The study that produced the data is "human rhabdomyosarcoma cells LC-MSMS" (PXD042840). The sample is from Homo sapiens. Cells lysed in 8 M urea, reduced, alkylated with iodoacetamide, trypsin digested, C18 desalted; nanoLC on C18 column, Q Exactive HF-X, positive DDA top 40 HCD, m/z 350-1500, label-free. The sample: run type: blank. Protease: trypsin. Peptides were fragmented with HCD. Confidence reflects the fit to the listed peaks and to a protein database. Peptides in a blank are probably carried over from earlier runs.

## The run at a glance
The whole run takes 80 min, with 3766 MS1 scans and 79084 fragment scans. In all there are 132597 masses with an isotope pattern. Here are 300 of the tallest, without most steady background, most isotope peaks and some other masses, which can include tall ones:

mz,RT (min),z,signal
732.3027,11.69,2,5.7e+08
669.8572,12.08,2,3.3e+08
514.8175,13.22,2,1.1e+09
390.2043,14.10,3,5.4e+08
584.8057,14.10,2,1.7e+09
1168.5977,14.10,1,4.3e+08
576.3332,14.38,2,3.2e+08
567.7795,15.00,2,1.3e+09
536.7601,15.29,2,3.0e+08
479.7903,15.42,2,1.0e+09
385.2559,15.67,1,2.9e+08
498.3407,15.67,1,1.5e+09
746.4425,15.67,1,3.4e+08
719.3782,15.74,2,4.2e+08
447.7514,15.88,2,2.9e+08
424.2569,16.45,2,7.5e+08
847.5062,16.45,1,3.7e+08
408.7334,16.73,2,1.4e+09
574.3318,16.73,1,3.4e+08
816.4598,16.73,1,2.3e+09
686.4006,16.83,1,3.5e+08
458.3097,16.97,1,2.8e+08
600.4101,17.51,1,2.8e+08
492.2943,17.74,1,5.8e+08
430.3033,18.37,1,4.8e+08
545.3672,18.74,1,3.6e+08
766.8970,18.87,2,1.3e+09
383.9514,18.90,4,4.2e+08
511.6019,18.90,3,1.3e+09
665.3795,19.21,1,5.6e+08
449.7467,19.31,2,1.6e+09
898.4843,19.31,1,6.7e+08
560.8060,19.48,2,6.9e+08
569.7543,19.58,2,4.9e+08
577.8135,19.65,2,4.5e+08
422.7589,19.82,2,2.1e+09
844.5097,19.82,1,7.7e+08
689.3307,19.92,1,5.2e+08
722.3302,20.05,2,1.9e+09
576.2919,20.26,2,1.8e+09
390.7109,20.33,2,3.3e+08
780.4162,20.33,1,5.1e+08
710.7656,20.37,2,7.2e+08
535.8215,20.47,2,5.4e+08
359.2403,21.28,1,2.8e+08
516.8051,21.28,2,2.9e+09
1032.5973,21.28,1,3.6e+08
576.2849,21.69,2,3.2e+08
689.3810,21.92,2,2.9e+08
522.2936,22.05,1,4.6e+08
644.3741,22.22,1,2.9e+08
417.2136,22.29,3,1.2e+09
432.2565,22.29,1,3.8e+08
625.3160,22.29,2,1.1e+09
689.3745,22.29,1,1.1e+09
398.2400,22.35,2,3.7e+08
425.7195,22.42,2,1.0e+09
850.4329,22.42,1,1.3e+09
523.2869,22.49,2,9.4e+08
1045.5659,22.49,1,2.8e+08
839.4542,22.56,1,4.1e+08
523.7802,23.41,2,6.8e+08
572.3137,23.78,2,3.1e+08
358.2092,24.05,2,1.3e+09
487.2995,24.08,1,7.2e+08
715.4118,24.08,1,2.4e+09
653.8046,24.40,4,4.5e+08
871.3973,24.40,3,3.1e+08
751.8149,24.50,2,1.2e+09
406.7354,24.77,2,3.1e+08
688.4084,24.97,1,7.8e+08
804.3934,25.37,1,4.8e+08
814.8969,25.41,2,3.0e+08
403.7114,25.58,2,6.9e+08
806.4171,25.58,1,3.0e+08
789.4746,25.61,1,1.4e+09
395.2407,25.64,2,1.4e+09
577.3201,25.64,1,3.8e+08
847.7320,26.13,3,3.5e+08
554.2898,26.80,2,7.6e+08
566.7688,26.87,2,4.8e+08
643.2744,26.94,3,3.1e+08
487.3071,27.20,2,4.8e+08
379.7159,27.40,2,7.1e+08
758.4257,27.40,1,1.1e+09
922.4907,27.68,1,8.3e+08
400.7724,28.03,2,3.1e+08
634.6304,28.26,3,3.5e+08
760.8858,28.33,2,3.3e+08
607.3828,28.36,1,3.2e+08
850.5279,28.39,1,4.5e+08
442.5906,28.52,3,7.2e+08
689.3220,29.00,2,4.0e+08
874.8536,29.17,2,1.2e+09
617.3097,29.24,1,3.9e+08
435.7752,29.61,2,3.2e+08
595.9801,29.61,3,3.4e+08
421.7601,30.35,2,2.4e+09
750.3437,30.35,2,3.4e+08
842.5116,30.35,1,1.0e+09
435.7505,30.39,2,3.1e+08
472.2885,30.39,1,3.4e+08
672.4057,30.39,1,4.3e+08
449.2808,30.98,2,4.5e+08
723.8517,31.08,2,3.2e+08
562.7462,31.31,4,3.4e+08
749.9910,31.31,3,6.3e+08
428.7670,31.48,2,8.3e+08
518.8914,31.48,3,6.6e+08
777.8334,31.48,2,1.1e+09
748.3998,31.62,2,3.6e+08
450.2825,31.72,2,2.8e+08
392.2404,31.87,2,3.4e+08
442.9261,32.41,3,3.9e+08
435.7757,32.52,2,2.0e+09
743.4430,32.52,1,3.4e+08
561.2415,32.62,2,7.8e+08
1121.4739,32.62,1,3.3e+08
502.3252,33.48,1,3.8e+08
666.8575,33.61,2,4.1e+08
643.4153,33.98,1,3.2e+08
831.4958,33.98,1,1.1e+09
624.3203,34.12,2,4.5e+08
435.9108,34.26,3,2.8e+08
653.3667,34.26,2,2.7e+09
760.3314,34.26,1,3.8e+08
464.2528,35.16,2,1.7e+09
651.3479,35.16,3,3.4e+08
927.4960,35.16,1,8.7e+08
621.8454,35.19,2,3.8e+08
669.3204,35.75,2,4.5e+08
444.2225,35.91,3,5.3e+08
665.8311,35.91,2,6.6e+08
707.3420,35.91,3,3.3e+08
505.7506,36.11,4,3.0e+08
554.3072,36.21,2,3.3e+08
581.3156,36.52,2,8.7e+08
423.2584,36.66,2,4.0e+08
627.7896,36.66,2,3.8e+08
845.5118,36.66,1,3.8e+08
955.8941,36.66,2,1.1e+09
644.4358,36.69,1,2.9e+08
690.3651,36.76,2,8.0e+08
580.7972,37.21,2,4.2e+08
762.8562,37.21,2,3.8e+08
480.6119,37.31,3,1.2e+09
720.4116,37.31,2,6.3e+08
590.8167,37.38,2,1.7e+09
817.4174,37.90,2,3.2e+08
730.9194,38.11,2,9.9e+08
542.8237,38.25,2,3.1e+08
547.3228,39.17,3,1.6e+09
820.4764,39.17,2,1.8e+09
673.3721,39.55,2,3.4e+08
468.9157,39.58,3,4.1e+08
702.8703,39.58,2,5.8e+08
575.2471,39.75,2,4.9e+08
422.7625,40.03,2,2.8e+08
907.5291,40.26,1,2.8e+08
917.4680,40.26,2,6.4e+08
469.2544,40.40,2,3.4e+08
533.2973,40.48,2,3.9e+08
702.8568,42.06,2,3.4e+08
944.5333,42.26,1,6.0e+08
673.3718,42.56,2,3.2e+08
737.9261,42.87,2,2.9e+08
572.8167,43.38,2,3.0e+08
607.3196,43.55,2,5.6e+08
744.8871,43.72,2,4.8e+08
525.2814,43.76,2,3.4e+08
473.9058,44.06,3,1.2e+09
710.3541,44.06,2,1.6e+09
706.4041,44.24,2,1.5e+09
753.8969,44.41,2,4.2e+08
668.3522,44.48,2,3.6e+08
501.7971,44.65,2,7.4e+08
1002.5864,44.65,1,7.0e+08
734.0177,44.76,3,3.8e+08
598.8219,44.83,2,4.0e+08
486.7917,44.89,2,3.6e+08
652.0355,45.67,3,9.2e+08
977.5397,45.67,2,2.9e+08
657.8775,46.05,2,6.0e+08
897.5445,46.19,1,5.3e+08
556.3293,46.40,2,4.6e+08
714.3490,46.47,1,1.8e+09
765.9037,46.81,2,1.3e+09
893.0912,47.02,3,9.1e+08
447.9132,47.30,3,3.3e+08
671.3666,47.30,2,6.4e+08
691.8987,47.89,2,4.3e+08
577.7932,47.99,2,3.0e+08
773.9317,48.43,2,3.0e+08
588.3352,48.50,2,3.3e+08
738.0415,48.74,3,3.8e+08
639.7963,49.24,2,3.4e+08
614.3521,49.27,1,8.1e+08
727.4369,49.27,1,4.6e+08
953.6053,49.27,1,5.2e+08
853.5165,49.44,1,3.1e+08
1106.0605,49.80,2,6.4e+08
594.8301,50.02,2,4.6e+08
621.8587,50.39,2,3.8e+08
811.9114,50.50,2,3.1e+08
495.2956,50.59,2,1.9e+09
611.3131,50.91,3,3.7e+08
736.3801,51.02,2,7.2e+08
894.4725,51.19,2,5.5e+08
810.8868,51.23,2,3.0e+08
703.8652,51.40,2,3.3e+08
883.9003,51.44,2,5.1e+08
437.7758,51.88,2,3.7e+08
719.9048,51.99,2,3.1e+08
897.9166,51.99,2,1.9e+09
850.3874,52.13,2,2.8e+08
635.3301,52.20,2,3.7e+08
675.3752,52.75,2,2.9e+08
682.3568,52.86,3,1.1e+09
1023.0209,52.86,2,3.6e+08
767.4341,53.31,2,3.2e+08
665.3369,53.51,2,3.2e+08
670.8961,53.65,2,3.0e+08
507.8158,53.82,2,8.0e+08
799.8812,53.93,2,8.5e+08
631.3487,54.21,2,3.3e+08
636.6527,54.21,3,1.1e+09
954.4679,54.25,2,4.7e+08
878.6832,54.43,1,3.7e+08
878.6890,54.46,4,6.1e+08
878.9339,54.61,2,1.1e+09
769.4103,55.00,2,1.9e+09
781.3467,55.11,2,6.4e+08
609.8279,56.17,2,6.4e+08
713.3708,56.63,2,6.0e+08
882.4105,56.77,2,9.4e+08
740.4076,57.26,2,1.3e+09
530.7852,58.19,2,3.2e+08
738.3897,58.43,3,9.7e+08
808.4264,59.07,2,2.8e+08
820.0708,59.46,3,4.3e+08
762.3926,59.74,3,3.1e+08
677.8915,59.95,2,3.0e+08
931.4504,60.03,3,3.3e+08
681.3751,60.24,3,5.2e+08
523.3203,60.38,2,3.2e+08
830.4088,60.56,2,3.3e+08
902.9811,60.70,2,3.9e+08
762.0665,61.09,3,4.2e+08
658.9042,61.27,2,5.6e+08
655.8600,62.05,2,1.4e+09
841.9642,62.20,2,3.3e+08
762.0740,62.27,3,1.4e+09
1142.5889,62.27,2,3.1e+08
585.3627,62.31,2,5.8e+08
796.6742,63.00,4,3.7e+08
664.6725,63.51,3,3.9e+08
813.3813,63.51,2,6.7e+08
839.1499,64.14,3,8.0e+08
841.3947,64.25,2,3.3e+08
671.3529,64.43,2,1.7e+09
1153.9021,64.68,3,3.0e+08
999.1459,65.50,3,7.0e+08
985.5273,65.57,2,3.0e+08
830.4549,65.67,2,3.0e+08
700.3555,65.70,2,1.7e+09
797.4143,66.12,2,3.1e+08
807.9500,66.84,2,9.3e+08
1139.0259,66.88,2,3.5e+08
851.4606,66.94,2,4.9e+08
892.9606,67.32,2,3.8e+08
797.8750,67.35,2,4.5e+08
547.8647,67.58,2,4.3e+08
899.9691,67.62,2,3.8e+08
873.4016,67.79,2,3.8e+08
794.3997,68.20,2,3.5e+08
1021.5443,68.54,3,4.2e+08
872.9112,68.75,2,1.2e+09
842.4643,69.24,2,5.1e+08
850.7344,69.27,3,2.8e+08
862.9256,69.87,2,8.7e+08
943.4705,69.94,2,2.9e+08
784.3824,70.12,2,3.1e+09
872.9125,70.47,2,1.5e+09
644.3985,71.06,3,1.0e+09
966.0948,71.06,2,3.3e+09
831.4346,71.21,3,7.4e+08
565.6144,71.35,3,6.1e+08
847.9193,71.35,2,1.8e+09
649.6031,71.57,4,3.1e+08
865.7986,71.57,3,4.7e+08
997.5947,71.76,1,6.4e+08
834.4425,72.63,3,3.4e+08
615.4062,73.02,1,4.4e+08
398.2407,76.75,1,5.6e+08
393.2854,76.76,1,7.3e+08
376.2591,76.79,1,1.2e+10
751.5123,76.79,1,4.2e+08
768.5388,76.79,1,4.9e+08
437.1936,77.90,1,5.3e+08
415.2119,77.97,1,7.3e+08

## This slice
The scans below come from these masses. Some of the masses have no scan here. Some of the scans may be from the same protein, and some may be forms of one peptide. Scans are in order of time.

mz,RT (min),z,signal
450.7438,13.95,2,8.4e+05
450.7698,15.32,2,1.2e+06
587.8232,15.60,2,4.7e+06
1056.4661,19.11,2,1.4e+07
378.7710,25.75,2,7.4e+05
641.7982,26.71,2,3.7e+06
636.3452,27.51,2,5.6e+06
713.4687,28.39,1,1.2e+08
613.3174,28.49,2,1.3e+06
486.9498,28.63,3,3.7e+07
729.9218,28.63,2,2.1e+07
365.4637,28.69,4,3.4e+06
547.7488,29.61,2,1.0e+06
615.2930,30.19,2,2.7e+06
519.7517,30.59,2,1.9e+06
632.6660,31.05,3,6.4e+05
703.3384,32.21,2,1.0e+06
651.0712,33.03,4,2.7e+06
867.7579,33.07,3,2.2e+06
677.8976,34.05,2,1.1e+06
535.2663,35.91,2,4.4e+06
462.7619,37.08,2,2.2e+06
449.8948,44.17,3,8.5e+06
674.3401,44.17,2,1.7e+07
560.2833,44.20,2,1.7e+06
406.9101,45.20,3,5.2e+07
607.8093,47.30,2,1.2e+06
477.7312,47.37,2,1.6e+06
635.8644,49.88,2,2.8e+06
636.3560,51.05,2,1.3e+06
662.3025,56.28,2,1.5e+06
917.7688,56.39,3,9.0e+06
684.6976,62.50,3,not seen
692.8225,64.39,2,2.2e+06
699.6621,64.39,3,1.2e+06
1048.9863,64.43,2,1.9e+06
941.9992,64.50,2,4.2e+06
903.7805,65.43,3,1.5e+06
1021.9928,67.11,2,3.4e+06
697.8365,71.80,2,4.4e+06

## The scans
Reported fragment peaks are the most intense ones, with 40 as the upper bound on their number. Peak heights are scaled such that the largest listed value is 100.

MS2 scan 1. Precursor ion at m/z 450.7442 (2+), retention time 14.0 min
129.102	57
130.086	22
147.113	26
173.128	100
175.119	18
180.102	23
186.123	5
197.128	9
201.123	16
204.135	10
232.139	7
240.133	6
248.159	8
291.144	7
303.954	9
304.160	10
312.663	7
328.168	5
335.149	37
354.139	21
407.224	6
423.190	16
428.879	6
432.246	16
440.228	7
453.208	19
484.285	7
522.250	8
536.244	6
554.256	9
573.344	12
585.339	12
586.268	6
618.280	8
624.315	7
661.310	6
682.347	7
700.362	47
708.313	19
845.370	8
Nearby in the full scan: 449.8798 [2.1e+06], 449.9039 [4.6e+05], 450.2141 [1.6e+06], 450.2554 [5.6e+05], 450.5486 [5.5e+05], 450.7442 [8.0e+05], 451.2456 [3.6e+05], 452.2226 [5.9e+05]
Labelled peaks: y1 147.113, y2 248.159, y4 484.285, y5 585.339, y6 700.362, y7^2 407.224, b2 201.123, b5 554.256, y1-H2O 129.102, y1-NH3 130.086, y6-H2O 682.347, b5-H2O 536.244, a2 173.128, int DTH 354.139, int DTHV 453.208
Hits:
#1 SLDTHVTK, 0.99

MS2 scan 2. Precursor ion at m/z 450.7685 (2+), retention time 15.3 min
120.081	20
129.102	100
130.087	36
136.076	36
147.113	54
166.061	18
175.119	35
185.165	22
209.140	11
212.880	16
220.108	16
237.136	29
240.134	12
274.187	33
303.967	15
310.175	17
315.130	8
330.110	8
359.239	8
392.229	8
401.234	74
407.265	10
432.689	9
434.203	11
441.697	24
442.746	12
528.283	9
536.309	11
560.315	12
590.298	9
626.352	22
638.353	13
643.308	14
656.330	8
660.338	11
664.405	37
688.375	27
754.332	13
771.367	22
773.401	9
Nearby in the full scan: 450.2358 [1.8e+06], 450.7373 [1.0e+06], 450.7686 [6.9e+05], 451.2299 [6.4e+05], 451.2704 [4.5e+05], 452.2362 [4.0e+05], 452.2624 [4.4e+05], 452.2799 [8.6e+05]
Labelled peaks: y1 147.113, y3 407.265, y4 536.309, y5 664.405, y6^2 401.234, b2 237.136, y1-H2O 129.102, y1-NH3 130.087, y6-H2O^2 392.229, a2 209.140, imm(F) 120.081
Hits:
#1 VHKELFK, 0.99

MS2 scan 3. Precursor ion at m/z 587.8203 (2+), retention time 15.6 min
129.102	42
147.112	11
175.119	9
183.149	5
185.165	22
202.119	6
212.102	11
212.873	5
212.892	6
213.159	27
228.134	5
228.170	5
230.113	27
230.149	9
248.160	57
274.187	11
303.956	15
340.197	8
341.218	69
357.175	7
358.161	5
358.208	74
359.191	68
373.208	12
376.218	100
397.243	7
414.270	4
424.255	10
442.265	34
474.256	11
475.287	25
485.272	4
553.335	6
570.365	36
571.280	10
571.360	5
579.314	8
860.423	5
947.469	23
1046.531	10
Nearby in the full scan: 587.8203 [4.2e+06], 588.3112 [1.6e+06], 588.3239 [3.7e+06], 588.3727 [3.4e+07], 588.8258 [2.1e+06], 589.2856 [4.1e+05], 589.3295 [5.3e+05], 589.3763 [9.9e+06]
Labelled peaks: y1 147.112, y3 373.208, y4 474.256, y8 860.423, y9 947.469, y10 1046.531, b2 228.170, y1-H2O 129.102, y5-H2O 571.280, b5-H2O^2 228.134, precursor-NH3^2 579.314
Hits:
#1 KVSGTLDTPEK, 0.90

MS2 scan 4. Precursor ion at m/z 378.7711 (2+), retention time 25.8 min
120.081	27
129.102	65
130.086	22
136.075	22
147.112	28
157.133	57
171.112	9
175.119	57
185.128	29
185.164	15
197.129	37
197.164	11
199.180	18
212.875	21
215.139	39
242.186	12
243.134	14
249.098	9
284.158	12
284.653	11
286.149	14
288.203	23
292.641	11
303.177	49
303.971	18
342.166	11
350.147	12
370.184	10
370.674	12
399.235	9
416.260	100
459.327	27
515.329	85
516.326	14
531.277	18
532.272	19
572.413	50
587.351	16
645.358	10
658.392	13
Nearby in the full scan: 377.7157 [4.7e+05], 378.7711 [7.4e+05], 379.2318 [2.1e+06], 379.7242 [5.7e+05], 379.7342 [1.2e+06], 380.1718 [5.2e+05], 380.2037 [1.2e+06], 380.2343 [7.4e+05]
Labelled peaks: y1 147.112, y4 459.327, y5 572.413, b2 185.128, y1-H2O 129.102, y1-NH3 130.086, a2 157.133
Hits:
#1 ALLALKK, 0.90

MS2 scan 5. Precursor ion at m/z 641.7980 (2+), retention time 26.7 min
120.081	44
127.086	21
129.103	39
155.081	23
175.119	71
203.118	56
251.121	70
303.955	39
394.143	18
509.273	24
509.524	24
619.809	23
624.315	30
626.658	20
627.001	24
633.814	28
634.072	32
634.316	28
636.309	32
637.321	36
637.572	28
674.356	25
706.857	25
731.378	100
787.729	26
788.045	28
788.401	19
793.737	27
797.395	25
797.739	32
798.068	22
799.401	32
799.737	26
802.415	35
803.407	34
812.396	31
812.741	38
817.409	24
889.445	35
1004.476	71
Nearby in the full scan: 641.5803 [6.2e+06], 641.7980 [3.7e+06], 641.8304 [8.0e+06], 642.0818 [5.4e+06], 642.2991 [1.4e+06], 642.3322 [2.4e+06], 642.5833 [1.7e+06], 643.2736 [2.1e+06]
Labelled peaks: y1 175.119, y8 674.356, y9 731.378, y10 802.415, y11 889.445, y12 1004.476, b3 394.143, a2 251.121, imm(F) 120.081
Hits:
#1 FMDSAGGGAGGSLR, 0.90

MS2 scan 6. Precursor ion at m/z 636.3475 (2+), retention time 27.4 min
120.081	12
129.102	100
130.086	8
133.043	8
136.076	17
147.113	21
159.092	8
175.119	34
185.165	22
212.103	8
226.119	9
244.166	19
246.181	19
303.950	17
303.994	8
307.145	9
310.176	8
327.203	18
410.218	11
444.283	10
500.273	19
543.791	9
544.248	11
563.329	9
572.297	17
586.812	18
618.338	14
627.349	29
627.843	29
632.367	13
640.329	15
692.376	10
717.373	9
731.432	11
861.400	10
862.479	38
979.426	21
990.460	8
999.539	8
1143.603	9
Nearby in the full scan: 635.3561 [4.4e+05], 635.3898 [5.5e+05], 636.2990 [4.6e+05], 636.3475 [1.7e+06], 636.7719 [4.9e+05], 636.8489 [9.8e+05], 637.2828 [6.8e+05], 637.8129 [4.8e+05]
Labelled peaks: y1 175.119, y4 563.329, y5 692.376, y7 862.479, y8 999.539, y8^2 500.273, y9^2 543.791, y10 1143.603, y10^2 572.297, b4 410.218, precursor-H2O^2 627.349, precursor-NH3^2 627.843, imm(F) 120.081
Hits:
#1 KGSHGLEIFQR, 0.99

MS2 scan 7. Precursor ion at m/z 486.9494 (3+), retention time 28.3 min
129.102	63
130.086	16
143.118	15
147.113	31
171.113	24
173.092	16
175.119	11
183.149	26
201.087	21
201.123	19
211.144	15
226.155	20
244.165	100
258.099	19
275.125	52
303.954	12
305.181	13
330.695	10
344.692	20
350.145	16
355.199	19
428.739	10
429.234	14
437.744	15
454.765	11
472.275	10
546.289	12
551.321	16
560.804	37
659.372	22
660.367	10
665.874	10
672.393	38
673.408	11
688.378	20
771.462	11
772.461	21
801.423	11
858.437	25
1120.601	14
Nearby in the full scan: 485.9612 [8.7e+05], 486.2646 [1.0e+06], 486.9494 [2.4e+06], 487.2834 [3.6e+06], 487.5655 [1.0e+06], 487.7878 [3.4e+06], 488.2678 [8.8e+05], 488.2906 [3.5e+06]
Labelled peaks: y1 147.113, y2 244.165, y4 472.275, y6 672.393, y7 771.462, y8^2 454.765, y10 1120.601, y10^2 560.804, y12^2 665.874, b2 226.155, b5 551.321, b6 688.378, b6^2 344.692, b8^2 437.744, y1-H2O 129.102, y1-NH3 130.086, y3-H2O 355.199, b8-H2O^2 428.739, b8-NH3^2 429.234, int PL-CO 183.149, int SI 201.123, int PL 211.144, int PDH 350.145
Hits:
#1 KPLPDHVSIVEPK, 0.99

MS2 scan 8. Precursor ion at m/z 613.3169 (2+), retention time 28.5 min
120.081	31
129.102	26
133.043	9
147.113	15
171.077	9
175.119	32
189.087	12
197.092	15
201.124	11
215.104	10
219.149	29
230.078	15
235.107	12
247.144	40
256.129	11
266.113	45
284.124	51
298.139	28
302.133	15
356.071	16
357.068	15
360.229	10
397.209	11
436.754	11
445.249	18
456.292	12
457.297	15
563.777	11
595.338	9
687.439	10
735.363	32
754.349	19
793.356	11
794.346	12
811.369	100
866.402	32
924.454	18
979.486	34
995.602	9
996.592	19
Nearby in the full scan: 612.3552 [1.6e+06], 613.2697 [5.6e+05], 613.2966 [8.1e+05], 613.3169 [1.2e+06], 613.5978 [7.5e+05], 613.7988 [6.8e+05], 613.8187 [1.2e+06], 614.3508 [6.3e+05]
Labelled peaks: y1 175.119, y6 735.363, y7 866.402, y8 979.486, y9^2 563.777, b2 247.144, b3 360.229, a2 219.149, imm(F) 120.081
Hits:
#1 VFLMSESEKR, 0.99

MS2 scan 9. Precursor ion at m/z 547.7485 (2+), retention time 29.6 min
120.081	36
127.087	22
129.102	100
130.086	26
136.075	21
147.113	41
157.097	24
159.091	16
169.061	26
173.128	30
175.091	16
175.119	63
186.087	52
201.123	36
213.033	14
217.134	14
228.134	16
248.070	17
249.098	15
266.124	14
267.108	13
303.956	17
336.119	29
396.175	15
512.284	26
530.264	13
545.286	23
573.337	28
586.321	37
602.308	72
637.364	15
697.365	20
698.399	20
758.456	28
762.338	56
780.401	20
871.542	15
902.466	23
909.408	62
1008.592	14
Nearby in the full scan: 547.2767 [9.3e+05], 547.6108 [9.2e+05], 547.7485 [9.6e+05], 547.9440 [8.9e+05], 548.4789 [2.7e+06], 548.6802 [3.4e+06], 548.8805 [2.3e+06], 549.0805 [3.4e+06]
Labelled peaks: y1 175.119, y4 545.286, y5 602.308, y6 762.338, y7 909.408, b2 186.087, b2-NH3 169.061, imm(F) 120.081
Hits:
#1 GQFC(+57.02)GPC(+57.02)LR, 0.99

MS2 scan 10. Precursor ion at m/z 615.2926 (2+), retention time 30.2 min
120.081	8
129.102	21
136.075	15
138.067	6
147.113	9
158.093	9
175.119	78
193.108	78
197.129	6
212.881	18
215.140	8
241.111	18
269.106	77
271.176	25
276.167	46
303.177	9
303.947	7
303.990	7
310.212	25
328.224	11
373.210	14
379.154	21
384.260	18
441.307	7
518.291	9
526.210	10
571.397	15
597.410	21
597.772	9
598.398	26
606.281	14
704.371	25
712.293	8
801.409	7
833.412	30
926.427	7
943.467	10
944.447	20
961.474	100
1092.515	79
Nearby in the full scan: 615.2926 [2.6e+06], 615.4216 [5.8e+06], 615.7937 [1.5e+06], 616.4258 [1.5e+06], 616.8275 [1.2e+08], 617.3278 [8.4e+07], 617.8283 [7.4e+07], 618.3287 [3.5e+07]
Labelled peaks: y1 175.119, y2 276.167, y4 518.291, y5 704.371, y6 833.412, y7 961.474, y8 1092.515, b2 269.106, b4 526.210, b5 712.293, y1-NH3 158.093, y7-H2O 943.467, y7-NH3 944.447, b3-H2O 379.154, a2 241.111, precursor-H2O^2 606.281
Hits:
#1 HMQEWLETR, 0.99

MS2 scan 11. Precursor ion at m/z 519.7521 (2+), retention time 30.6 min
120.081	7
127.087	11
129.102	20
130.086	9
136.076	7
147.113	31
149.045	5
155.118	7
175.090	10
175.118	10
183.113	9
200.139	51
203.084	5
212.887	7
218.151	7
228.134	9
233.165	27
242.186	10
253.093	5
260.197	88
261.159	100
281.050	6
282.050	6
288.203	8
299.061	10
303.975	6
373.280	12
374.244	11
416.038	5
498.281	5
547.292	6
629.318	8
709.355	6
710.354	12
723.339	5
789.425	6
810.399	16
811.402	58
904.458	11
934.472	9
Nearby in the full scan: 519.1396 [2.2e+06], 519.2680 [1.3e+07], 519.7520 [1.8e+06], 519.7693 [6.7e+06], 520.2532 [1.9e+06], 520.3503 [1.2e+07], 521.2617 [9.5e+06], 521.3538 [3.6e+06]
Labelled peaks: y1 147.113, y2 218.151, y6 723.339, b2 203.084, y1-H2O 129.102, y1-NH3 130.086, y2-H2O 200.139, a2 175.090, imm(F) 120.081
Hits:
#1 AMIENFN(+0.98)AK, 0.40
#2 AMIEN(+0.98)FNAK, 0.35
#3 none of these, 0.25
Positional isomers that this scan does not fully resolve.

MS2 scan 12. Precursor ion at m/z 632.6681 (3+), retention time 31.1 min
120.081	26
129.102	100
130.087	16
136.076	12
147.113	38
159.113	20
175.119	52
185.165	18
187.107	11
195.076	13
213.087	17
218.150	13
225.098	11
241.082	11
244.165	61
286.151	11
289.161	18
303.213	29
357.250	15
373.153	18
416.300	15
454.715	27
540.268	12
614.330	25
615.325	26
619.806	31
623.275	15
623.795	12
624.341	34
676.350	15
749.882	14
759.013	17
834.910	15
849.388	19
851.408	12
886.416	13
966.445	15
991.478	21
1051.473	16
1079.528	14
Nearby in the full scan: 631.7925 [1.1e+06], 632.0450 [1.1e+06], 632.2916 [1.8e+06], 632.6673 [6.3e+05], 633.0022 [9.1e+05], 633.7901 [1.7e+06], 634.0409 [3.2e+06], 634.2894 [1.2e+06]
Labelled peaks: y1 147.113, y2 218.150, y9 991.478, y15^2 834.910, y1-H2O 129.102, y1-NH3 130.087, b11-NH3^2 614.330, imm(Y) 136.076
Hits:
#1 VKDYISAKPLEMSSEAK, 0.90

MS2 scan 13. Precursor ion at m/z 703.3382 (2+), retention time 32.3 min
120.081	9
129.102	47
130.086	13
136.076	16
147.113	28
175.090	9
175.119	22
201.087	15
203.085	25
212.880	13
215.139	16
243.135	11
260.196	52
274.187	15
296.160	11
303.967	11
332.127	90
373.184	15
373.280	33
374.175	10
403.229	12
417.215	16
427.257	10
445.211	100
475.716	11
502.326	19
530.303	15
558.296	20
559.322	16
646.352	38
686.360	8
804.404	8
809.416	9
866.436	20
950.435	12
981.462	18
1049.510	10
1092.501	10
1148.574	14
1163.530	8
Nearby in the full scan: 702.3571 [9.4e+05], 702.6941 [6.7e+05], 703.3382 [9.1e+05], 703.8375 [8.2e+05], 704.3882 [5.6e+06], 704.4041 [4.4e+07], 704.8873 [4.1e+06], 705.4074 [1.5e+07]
Labelled peaks: y1 175.119, y2 274.187, y3 403.229, y5 559.322, y6 646.352, y7 809.416, y8 866.436, y9 981.462, y10 1092.501, y11 1163.530, b2 243.135, b3-H2O 296.160, a2 215.139, imm(Y) 136.076
Hits:
#1 ELAE(-18.01)DGYSGVEVR, 0.85
#2 none of these, 0.15

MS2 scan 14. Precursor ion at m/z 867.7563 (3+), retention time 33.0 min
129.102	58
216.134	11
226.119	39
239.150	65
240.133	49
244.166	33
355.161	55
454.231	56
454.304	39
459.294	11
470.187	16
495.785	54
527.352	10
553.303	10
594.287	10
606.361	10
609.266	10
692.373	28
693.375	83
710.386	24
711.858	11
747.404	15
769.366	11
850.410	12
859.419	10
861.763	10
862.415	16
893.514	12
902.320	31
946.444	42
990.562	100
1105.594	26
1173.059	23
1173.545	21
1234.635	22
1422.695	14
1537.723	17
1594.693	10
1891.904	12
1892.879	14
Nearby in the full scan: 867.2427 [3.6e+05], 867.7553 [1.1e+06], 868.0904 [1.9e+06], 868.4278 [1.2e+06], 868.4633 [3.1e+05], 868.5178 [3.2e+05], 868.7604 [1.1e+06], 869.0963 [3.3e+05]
Labelled peaks: y2 244.166, y4 459.294, y5 606.361, y8 893.514, y9 990.562, y9^2 495.785, y10 1105.594, y10^2 553.303, y11 1234.635, y13 1422.695, y13^2 711.858, y14 1537.723, y14^2 769.366, y17 1891.904, y17^2 946.444, y21^2 1173.059, b6 710.386, y1-H2O 129.102, b2-H2O 239.150, b2-NH3 240.133, b5-NH3 594.287, b6-H2O 692.373, b14-NH3 1594.693, precursor-H2O^3 861.763, int SK 216.134, int PQ 226.119, int PQE 355.161, int PQEV 454.231, int PQEN(+0.98) 470.187
Hits:
#1 QKPQEVPQEN(+0.98)GMEDPSISFSKPK, 0.99

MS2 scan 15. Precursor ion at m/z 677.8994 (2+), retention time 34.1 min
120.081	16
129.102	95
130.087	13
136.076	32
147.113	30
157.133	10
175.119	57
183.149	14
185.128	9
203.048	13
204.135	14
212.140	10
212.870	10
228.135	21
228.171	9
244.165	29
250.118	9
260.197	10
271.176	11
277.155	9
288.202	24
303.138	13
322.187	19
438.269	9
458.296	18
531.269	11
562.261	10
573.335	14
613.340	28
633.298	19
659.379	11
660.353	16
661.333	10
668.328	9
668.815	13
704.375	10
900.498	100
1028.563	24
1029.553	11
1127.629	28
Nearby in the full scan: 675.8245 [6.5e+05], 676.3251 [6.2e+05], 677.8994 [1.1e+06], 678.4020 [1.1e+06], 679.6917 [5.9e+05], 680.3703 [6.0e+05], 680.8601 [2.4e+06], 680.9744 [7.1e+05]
Labelled peaks: y1 175.119, y2 288.202, y5 573.335, y6 704.375, y8 900.498, y9 1028.563, y10 1127.629, b2 228.171, y2-NH3 271.176, b4-NH3 438.269
Hits:
#1 KVVQPVMPTSLR, 0.99

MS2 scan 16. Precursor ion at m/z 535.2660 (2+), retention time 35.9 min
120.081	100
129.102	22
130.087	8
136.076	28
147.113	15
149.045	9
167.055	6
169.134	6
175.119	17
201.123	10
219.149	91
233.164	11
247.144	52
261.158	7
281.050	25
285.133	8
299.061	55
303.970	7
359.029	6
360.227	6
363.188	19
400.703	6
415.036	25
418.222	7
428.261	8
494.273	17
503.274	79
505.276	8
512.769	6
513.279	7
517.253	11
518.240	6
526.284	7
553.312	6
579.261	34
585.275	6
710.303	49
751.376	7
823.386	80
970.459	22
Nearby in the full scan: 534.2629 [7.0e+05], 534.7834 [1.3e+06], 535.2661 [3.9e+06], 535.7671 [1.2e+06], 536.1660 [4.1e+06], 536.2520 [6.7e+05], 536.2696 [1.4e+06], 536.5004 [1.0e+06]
Relative to scan 8, this peptide measures about 156.10 Da lighter. The peaks in common include scan 8's b2 and b3. Shifted by that mass: that scan's y6 to 579.261 (y5 here), y7 to 710.303 (y6 here), y8 to 823.386 (y7 here).
Labelled peaks: y1 147.113, y3 363.188, y5 579.261, y6 710.303, y7 823.386, y8 970.459, b2 247.144, b3 360.227, y1-H2O 129.102, y1-NH3 130.087, a2 219.149, int FL-CO 233.164, int FL 261.158, imm(F) 120.081
Hits:
#1 VFLMSESEK, 0.99

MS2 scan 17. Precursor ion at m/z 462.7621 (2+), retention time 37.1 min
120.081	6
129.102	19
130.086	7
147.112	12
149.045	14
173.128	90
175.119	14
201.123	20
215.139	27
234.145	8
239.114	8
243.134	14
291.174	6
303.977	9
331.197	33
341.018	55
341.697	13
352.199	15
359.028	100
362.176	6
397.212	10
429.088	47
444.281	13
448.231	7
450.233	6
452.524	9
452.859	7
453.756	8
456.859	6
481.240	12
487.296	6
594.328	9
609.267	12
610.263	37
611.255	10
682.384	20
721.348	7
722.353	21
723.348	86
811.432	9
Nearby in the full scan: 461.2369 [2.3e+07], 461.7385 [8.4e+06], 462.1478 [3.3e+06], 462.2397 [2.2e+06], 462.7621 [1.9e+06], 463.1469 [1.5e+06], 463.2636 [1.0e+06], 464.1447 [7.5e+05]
Labelled peaks: y1 147.112, y2 234.145, y3 331.197, y4 444.281, y5^2 291.174, y6 682.384, y6^2 341.697, y7 811.432, b2 243.134, b4 481.240, b5 594.328, y1-H2O 129.102, y1-NH3 130.086, y7-H2O^2 397.212, a2 215.139, precursor-H2O^2 453.756, int THL 352.199
Hits:
#1 LETHLPSK, 0.99

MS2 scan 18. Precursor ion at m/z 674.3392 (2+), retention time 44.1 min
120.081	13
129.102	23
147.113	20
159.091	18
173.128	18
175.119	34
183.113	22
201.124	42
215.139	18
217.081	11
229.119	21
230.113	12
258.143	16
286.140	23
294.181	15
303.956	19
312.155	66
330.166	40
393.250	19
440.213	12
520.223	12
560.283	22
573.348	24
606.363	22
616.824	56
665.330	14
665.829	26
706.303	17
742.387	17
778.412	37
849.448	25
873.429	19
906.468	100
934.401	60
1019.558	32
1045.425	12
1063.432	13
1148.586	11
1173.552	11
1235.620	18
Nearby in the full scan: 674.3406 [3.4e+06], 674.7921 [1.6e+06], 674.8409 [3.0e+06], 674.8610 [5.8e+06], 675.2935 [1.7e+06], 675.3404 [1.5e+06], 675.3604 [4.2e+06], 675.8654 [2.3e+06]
Labelled peaks: y1 175.119, y4 573.348, y9^2 560.283, y10^2 616.824, b2 229.119, b3 330.166, b10 1173.552, y6-NH3 742.387, y7-NH3 873.429, b3-H2O 312.155, b4-H2O 440.213, a2 201.124, precursor-H2O^2 665.330, precursor-NH3^2 665.829, int LT 215.139, int TQ 230.113
Hits:
#1 DLTQMADELRR, 0.99
Probably co-isolated: DGIEPMWEDEK/2 at m/z 674.79, with y1 147.113, b3 286.140, y4 520.223, y5 706.303, y7 934.401

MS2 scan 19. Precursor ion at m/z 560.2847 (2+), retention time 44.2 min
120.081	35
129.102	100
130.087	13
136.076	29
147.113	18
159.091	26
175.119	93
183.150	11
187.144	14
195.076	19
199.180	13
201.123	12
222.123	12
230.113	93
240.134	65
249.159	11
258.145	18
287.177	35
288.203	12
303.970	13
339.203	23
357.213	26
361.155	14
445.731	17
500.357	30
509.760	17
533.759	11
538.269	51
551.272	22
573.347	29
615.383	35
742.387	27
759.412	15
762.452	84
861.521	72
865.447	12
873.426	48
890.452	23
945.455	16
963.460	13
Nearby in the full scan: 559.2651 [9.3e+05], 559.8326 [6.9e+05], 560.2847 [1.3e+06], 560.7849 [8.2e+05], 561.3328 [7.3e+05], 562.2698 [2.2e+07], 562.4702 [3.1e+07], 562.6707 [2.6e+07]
Compared with scan 18, this peptide measures about 228.11 Da lighter. The peaks in common include that scan's y1 and y4. Shifted by that mass: scan 18's b10 to 945.455 (b8 here).
Labelled peaks: y1 175.119, y4 573.347, y4^2 287.177, y6 759.412, y7 890.452, y7^2 445.731, y8^2 509.760, b2 230.113, b3 361.155, b8 945.455, y6-NH3 742.387, y7-NH3 873.426, precursor-H2O^2 551.272
Hits:
#1 TQMADELRR, 0.99

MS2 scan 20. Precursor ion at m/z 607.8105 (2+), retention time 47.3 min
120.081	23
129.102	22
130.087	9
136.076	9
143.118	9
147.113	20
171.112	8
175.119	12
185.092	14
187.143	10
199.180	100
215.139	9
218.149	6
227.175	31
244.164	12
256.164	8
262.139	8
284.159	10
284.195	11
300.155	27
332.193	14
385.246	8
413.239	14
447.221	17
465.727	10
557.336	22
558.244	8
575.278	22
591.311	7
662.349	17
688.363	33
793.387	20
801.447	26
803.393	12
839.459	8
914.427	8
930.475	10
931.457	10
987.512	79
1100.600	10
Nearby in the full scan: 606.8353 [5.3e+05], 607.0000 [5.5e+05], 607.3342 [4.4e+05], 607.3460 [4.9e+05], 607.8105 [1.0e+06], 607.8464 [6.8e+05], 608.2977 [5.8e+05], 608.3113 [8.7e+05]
Labelled peaks: y1 147.113, y2 218.149, y5 557.336, y7 803.393, y8 931.457, b2 185.092, b3 284.159, y1-H2O 129.102, y1-NH3 130.087, y8-NH3 914.427, a3 256.164
Hits:
#1 (+42.01)-AAVQMDPELAK, 0.99

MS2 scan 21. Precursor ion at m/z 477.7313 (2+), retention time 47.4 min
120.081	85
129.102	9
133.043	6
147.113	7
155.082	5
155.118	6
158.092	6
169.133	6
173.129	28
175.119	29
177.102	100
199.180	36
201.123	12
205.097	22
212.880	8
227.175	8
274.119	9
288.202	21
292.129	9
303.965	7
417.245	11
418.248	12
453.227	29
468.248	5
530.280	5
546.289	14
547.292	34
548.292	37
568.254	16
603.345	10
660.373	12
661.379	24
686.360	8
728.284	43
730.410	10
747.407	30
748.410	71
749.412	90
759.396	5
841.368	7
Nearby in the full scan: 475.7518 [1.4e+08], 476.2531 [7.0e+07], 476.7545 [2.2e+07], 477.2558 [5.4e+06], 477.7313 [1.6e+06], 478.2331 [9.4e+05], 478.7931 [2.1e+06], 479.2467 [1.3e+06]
Labelled peaks: y1 175.119, y3 453.227, y4 568.254, y5 728.284, y6 841.368, b2 227.175, y1-NH3 158.092, a2 199.180, imm(F) 120.081, imm(C(cam)) 133.043
Hits:
#1 LLC(+57.02)N(+0.98)FMR, 0.99

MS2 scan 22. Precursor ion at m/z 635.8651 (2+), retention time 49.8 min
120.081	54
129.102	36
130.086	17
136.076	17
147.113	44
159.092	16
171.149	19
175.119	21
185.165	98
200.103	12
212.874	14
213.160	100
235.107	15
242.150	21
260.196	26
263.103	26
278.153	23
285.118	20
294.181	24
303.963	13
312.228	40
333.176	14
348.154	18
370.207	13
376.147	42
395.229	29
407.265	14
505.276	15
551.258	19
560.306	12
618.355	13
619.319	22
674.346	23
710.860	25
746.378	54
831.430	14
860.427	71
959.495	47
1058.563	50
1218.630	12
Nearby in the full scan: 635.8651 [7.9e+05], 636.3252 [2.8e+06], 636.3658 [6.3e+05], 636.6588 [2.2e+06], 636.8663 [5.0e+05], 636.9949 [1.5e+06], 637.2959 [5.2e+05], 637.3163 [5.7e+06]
Labelled peaks: y1 147.113, y3 333.176, y5 560.306, y6 674.346, y7 860.427, y8 959.495, y9 1058.563, b2 213.160, b3 312.228, y1-H2O 129.102, y1-NH3 130.086, a2 185.165, imm(W) 159.092
Hits:
#1 VIVVWNNIGEK, 0.99

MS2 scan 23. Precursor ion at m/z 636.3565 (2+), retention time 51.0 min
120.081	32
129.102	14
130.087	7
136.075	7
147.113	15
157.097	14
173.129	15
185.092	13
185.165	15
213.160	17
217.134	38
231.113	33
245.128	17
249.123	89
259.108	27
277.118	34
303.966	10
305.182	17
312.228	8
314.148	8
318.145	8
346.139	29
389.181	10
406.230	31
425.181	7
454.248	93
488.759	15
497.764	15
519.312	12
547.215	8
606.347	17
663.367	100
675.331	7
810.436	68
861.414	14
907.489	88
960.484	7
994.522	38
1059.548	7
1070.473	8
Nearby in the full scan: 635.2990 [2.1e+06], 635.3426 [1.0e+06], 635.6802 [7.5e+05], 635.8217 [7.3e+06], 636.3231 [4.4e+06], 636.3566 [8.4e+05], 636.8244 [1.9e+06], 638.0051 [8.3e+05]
Labelled peaks: y1 147.113, y6 675.331, y7 861.414, y8 960.484, y9 1059.548, b2 213.160, b3 312.228, y1-H2O 129.102, y1-NH3 130.087, a2 185.165
Hits:
#1 VIVVWN(+0.98)NIGEK, 0.45
#2 VIVVWNN(+0.98)IGEK, 0.40
#3 none of these, 0.15
Positional isomers that this scan does not fully resolve.

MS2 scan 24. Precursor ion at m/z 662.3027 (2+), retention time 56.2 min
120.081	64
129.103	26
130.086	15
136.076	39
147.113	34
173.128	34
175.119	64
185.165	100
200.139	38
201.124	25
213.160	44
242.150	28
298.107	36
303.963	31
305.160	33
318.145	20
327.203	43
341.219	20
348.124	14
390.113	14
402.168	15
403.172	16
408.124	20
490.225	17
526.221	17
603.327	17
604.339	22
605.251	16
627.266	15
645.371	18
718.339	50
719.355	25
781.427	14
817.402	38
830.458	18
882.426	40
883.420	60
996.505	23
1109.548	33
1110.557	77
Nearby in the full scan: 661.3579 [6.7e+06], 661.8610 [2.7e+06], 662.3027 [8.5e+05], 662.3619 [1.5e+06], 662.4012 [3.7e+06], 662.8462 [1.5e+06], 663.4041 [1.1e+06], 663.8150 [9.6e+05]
Labelled peaks: y1 175.119, y4 490.225, y5 605.251, y6 718.339, y7 817.402, b3 408.124, b6 719.355, b3-H2O 390.113, imm(Y) 136.076
Hits:
#1 C(+39.99)TYVVLDEADR, 0.70
#2 none of these, 0.30

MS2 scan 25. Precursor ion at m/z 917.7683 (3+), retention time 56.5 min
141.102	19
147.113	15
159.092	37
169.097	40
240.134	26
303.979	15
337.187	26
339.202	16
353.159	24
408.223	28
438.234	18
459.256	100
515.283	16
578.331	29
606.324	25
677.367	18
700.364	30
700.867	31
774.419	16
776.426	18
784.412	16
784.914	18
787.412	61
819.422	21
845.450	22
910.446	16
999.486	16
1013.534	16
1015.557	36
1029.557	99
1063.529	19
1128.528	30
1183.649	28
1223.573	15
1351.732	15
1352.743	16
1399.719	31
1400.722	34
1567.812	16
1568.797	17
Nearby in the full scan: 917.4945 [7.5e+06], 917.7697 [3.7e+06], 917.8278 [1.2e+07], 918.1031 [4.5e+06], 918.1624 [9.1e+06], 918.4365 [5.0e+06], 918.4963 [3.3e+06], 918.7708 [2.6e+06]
Labelled peaks: y1 147.113, y7 787.412, y9 1063.529, b9 999.486, b10 1128.528, b8-H2O 910.446
Hits:
#1 AYHEQLSVAEITN(+0.98)AC(+57.02)FEPANQMVK, 0.65
#2 AYHEQLSVAEITNAC(+57.02)FEPANQMVK selected as M+1, 0.25
#3 none of these, 0.10
The extra dalton could be deamidation or an isotope peak.

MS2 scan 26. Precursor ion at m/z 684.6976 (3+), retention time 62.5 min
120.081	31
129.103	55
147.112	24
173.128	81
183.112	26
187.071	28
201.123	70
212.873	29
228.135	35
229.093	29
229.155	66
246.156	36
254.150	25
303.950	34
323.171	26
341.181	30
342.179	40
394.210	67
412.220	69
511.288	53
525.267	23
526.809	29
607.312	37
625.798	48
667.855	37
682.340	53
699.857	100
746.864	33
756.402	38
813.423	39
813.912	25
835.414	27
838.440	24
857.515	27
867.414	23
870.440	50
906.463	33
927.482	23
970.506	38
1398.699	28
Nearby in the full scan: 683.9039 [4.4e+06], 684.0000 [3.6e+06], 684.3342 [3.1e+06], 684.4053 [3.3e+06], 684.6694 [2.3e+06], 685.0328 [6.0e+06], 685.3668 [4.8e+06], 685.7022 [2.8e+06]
Labelled peaks: y1 147.112, b2 201.123, y1-H2O 129.103, b2-H2O 183.112, a2 173.128, imm(F) 120.081
Hits:
#1 LSFVTPRHHRAAVC(+57.02)LC(+57.02)K, 0.25
#2 KPVTRAAN(+0.98)ENEPEGKVPSK, 0.05
#3 none of these, 0.70

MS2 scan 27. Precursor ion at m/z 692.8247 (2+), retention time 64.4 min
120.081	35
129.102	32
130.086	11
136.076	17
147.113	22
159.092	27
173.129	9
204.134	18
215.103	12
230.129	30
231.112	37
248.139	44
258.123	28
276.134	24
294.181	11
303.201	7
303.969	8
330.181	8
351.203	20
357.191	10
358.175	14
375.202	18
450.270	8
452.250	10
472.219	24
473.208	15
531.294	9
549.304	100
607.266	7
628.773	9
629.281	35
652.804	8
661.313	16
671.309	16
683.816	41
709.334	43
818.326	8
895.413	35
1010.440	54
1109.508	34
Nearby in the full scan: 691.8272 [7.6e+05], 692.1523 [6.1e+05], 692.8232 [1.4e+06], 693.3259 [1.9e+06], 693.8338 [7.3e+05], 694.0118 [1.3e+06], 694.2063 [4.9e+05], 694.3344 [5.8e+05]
Labelled peaks: y1 147.113, y2 294.181, y3 351.203, y4 452.250, y5 549.304, y6 709.334, y7 895.413, y8 1010.440, y9 1109.508, b2 276.134, b3 375.202, y1-H2O 129.102, y1-NH3 130.086, y5-H2O 531.294, b2-H2O 258.123, b3-H2O 357.191, b3-NH3 358.175, b4-H2O 472.219, b4-NH3 473.208, b6-H2O 818.326, a2 248.139, precursor-H2O^2 683.816, int VD 215.103, imm(F) 120.081, imm(W) 159.092
Hits:
#1 QFVDWC(+57.02)PTGFK, 0.99

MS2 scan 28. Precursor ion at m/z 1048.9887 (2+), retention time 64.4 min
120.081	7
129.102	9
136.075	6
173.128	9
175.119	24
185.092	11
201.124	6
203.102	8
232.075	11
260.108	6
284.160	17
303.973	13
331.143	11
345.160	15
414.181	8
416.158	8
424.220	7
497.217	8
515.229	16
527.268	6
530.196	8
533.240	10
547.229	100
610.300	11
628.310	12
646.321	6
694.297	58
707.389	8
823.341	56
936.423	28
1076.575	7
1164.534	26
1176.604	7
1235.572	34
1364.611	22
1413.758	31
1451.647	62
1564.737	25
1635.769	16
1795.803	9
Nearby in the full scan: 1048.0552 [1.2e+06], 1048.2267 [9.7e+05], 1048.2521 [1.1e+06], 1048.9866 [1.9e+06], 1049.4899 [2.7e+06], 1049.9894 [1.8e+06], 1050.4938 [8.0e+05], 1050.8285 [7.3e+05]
Labelled peaks: y1 175.119, y4 547.229, y5 694.297, y6 823.341, y7 936.423, y9 1164.534, y10 1235.572, y11 1364.611, y12 1451.647, y13 1564.737, y14 1635.769, y15 1795.803, b2 203.102, b5 533.240, b6 646.321, b2-H2O 185.092, b3-H2O 284.160, b5-H2O 515.229, b6-H2O 628.310, int TV-CO 173.128, int TV 201.124, int C(+57.02)A 232.075, int VC(+57.02) 260.108, int VC(+57.02)A 331.143, int C(+57.02)AL 345.160, imm(F) 120.081
Hits:
#1 TTVC(+57.02)ALSEADLIEFPC(+57.02)DR, 0.99

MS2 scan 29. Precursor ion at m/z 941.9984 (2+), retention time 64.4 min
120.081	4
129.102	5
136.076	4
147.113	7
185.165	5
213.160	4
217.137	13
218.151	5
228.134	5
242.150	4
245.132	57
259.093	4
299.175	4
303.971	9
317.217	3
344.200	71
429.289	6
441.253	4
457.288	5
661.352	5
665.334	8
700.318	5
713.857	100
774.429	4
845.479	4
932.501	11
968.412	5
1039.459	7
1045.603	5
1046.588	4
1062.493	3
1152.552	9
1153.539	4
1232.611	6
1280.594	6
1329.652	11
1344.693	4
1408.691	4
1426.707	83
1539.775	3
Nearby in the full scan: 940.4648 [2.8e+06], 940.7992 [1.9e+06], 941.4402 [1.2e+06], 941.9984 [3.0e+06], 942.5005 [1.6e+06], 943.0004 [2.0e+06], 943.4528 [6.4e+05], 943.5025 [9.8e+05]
Labelled peaks: y1 147.113, y9 1062.493, y11 1232.611, y12 1329.652, y12^2 665.334, y13 1426.707, y13^2 713.857, y14 1539.775, b2 245.132, b3 344.200, b4 457.288, y1-H2O 129.102, y13-H2O 1408.691, a2 217.137, a4 429.289, int LV-CO 185.165, int LV 213.160, int LQ 242.150, int EE 259.093
Hits:
#1 MLVIPPGLSEEEEALQK, 0.90

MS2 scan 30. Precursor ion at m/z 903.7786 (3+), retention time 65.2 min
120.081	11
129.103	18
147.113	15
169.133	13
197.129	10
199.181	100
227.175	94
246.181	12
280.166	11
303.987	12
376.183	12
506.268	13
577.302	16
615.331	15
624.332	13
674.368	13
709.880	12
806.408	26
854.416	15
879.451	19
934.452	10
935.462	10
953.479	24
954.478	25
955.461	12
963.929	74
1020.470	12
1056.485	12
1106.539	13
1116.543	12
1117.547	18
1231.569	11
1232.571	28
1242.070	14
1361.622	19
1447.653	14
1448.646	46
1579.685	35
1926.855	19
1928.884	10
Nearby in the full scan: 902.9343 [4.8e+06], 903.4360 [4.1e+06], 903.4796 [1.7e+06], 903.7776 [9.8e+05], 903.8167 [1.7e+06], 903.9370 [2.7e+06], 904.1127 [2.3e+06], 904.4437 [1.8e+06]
Labelled peaks: y15 1926.855, y15^2 963.929, y16^2 1020.470, y21^2 1242.070, b2 227.175, a2 199.181
Hits:
#1 ILGSLDALPMEEEEEEDKYMLVR, 0.60
#2 none of these, 0.40
Probably co-isolated: LLMSEDYFTQAMEVK/2 at m/z 902.94, with y1 147.113, y2 246.181, y4 506.268, y5 577.302, y7 806.408, y8 953.479, y9 1116.543, y10 1231.569

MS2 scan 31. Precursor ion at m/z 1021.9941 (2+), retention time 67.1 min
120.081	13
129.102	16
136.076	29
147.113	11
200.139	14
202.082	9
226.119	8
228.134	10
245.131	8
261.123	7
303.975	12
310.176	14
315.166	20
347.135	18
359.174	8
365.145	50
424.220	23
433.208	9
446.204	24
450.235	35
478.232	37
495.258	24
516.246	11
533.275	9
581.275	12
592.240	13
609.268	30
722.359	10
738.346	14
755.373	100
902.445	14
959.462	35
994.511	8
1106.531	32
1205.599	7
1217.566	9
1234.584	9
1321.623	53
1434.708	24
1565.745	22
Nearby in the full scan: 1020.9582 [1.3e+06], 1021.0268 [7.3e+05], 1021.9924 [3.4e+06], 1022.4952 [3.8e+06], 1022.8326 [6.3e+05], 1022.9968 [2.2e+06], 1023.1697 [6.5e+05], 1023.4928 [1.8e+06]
Labelled peaks: y1 147.113, y2 310.176, y3 424.220, y4 495.258, y6 755.373, y7 902.445, y8 959.462, y9 1106.531, y10 1234.584, y11 1321.623, y12 1434.708, y13 1565.745, b3 365.145, b4 478.232, b5 609.268, b6 722.359, y1-H2O 129.102, y6-NH3 738.346, y10-NH3 1217.566, b3-H2O 347.135, b5-NH3 592.240, a4 450.235, a5 581.275, int NI-CO 200.139, int SN 202.082, int NI 228.134, int IM 245.131, int PY 261.123, int SNI 315.166, int NIM 359.174, int SNIM 446.204, imm(F) 120.081, imm(Y) 136.076
Hits:
#1 YSNIMISQFGFPYANYK, 0.99

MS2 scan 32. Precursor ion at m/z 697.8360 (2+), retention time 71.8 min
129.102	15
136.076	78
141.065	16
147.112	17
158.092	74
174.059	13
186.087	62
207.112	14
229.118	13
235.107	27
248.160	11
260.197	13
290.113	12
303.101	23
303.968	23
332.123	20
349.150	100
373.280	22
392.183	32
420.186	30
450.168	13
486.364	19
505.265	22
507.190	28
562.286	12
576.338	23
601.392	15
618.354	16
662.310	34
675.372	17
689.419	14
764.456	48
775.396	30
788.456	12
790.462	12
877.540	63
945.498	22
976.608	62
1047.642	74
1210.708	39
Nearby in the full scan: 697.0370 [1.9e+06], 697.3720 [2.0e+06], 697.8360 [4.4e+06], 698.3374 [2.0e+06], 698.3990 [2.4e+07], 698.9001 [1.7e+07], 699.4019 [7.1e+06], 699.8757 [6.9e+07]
Labelled peaks: y6 662.310, y7 775.396, y9 945.498, b1 174.059, b2 303.101, b3 450.168, b4 507.190, y1-NH3 158.092
Hits:
#1 (+42.01)-MEFGLLSEAEAR, 0.99

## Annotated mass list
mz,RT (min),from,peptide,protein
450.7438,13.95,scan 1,SLDTHVTK,TTLL12
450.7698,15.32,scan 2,VHKELFK,NIFK
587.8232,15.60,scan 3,KVSGTLDTPEK,NIFK
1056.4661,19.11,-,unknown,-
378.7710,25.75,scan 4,ALLALKK,NELFE (or a close relative)
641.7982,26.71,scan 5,FMDSAGGGAGGSLR,TRIL
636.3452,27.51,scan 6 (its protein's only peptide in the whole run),KGSHGLEIFQR,DKK1 (or a close relative) (rests on one peptide)
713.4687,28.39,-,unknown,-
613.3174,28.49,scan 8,VFLMSESEKR,DDX23
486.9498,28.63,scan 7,KPLPDHVSIVEPK,RPS3
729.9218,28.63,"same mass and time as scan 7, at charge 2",KPLPDHVSIVEPK,RPS3
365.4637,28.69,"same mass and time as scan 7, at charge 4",KPLPDHVSIVEPK,RPS3
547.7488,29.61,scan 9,GQFC(+57.02)GPC(+57.02)LR,CDCA7 (or a close relative)
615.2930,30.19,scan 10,HMQEWLETR,ACYP1
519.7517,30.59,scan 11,AMIENFN(+0.98)AK (only a guess),"NAA10 (or a close relative), if the peptide is right"
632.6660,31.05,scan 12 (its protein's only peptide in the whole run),VKDYISAKPLEMSSEAK,STARD7 (rests on one peptide)
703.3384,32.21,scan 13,ELAE(-18.01)DGYSGVEVR,RPS3
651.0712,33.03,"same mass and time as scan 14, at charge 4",QKPQEVPQEN(+0.98)GMEDPSISFSKPK,NOP56
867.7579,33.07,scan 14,QKPQEVPQEN(+0.98)GMEDPSISFSKPK,NOP56
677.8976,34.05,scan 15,KVVQPVMPTSLR,DLGAP5
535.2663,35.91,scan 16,VFLMSESEK,DDX23
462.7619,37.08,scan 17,LETHLPSK,NOP56
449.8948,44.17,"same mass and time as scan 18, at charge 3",DLTQMADELRR,NAA10
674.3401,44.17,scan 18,DLTQMADELRR,NAA10
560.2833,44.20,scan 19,TQMADELRR,NAA10
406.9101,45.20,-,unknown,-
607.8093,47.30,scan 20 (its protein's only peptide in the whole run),(+42.01)-AAVQMDPELAK,AAR2 (rests on one peptide)
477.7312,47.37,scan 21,LLC(+57.02)N(+0.98)FMR,PSMA1
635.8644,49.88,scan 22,VIVVWNNIGEK,EXTL2
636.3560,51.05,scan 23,VIVVWN(+0.98)NIGEK (site uncertain),EXTL2
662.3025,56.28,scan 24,C(+39.99)TYVVLDEADR (uncertain),"DDX23, if the peptide is right"
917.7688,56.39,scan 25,AYHEQLSVAEITN(+0.98)AC(+57.02)FEPANQMVK (uncertain),TUBA1B (or a close relative)
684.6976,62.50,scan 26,LSFVTPRHHRAAVC(+57.02)LC(+57.02)K (only a guess),-
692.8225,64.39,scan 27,QFVDWC(+57.02)PTGFK,TUBA1B (or a close relative)
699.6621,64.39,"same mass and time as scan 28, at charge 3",TTVC(+57.02)ALSEADLIEFPC(+57.02)DR,TRIL
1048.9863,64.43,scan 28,TTVC(+57.02)ALSEADLIEFPC(+57.02)DR,TRIL
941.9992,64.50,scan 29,MLVIPPGLSEEEEALQK,NELFE
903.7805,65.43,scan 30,ILGSLDALPMEEEEEEDKYMLVR (uncertain),"CDCA7, if the peptide is right"
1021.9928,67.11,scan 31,YSNIMISQFGFPYANYK,EXTL2
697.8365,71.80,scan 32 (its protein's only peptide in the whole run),(+42.01)-MEFGLLSEAEAR,PITX3 (rests on one peptide)

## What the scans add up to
- Scans 2 and 3: 2 peptides of MKI67 FHA domain-interacting nucleolar phosphoprotein (NIFK, Q9BYG3). These scans cover residues 126-132 and 216-226 of its 293 residues.
- Scans 4 and 29: 2 peptides of Negative elongation factor E (NELFE, P18615). These scans cover residues 1-17 and 28-34 of its 380 residues. 1 of the peptides could also come from a close relative.
- Scans 5 and 28: 2 peptides of TLR4 interactor with leucine rich repeats (TRIL, Q7L0X0). These scans cover residues 769-800 of its 811 residues.
- Scans 7 and 13: 2 peptides of Small ribosomal subunit protein uS3 (RPS3, P23396). These scans cover residues 28-40 and 202-214 of its 243 residues.
- Scans 8 and 16: 2 peptides of Probable ATP-dependent RNA helicase DDX23 (DDX23, Q9BUQ8). These scans cover residues 643-652 of its 820 residues. Scan 24 may belong here too.
- Scans 14 and 17: 2 peptides of Nucleolar protein 56 (NOP56, O00567). These scans cover residues 80-87 and 485-507 of its 594 residues.
- Scans 18 and 19: 2 peptides of N-alpha-acetyltransferase 10 (NAA10, P41227). These scans cover residues 150-160 of its 235 residues. Scan 11 may belong here too.
- Scans 22, 23 and 31: 2 peptides of Exostosin-like 2 (EXTL2, Q9UBQ6). These scans cover residues 95-105 and 311-327 of its 330 residues.
- Scans 25 and 27: 2 peptides of Tubulin alpha-1B chain (TUBA1B, P68363). These scans cover residues 281-304 and 342-352 of its 451 residues. Each could also come from a close relative.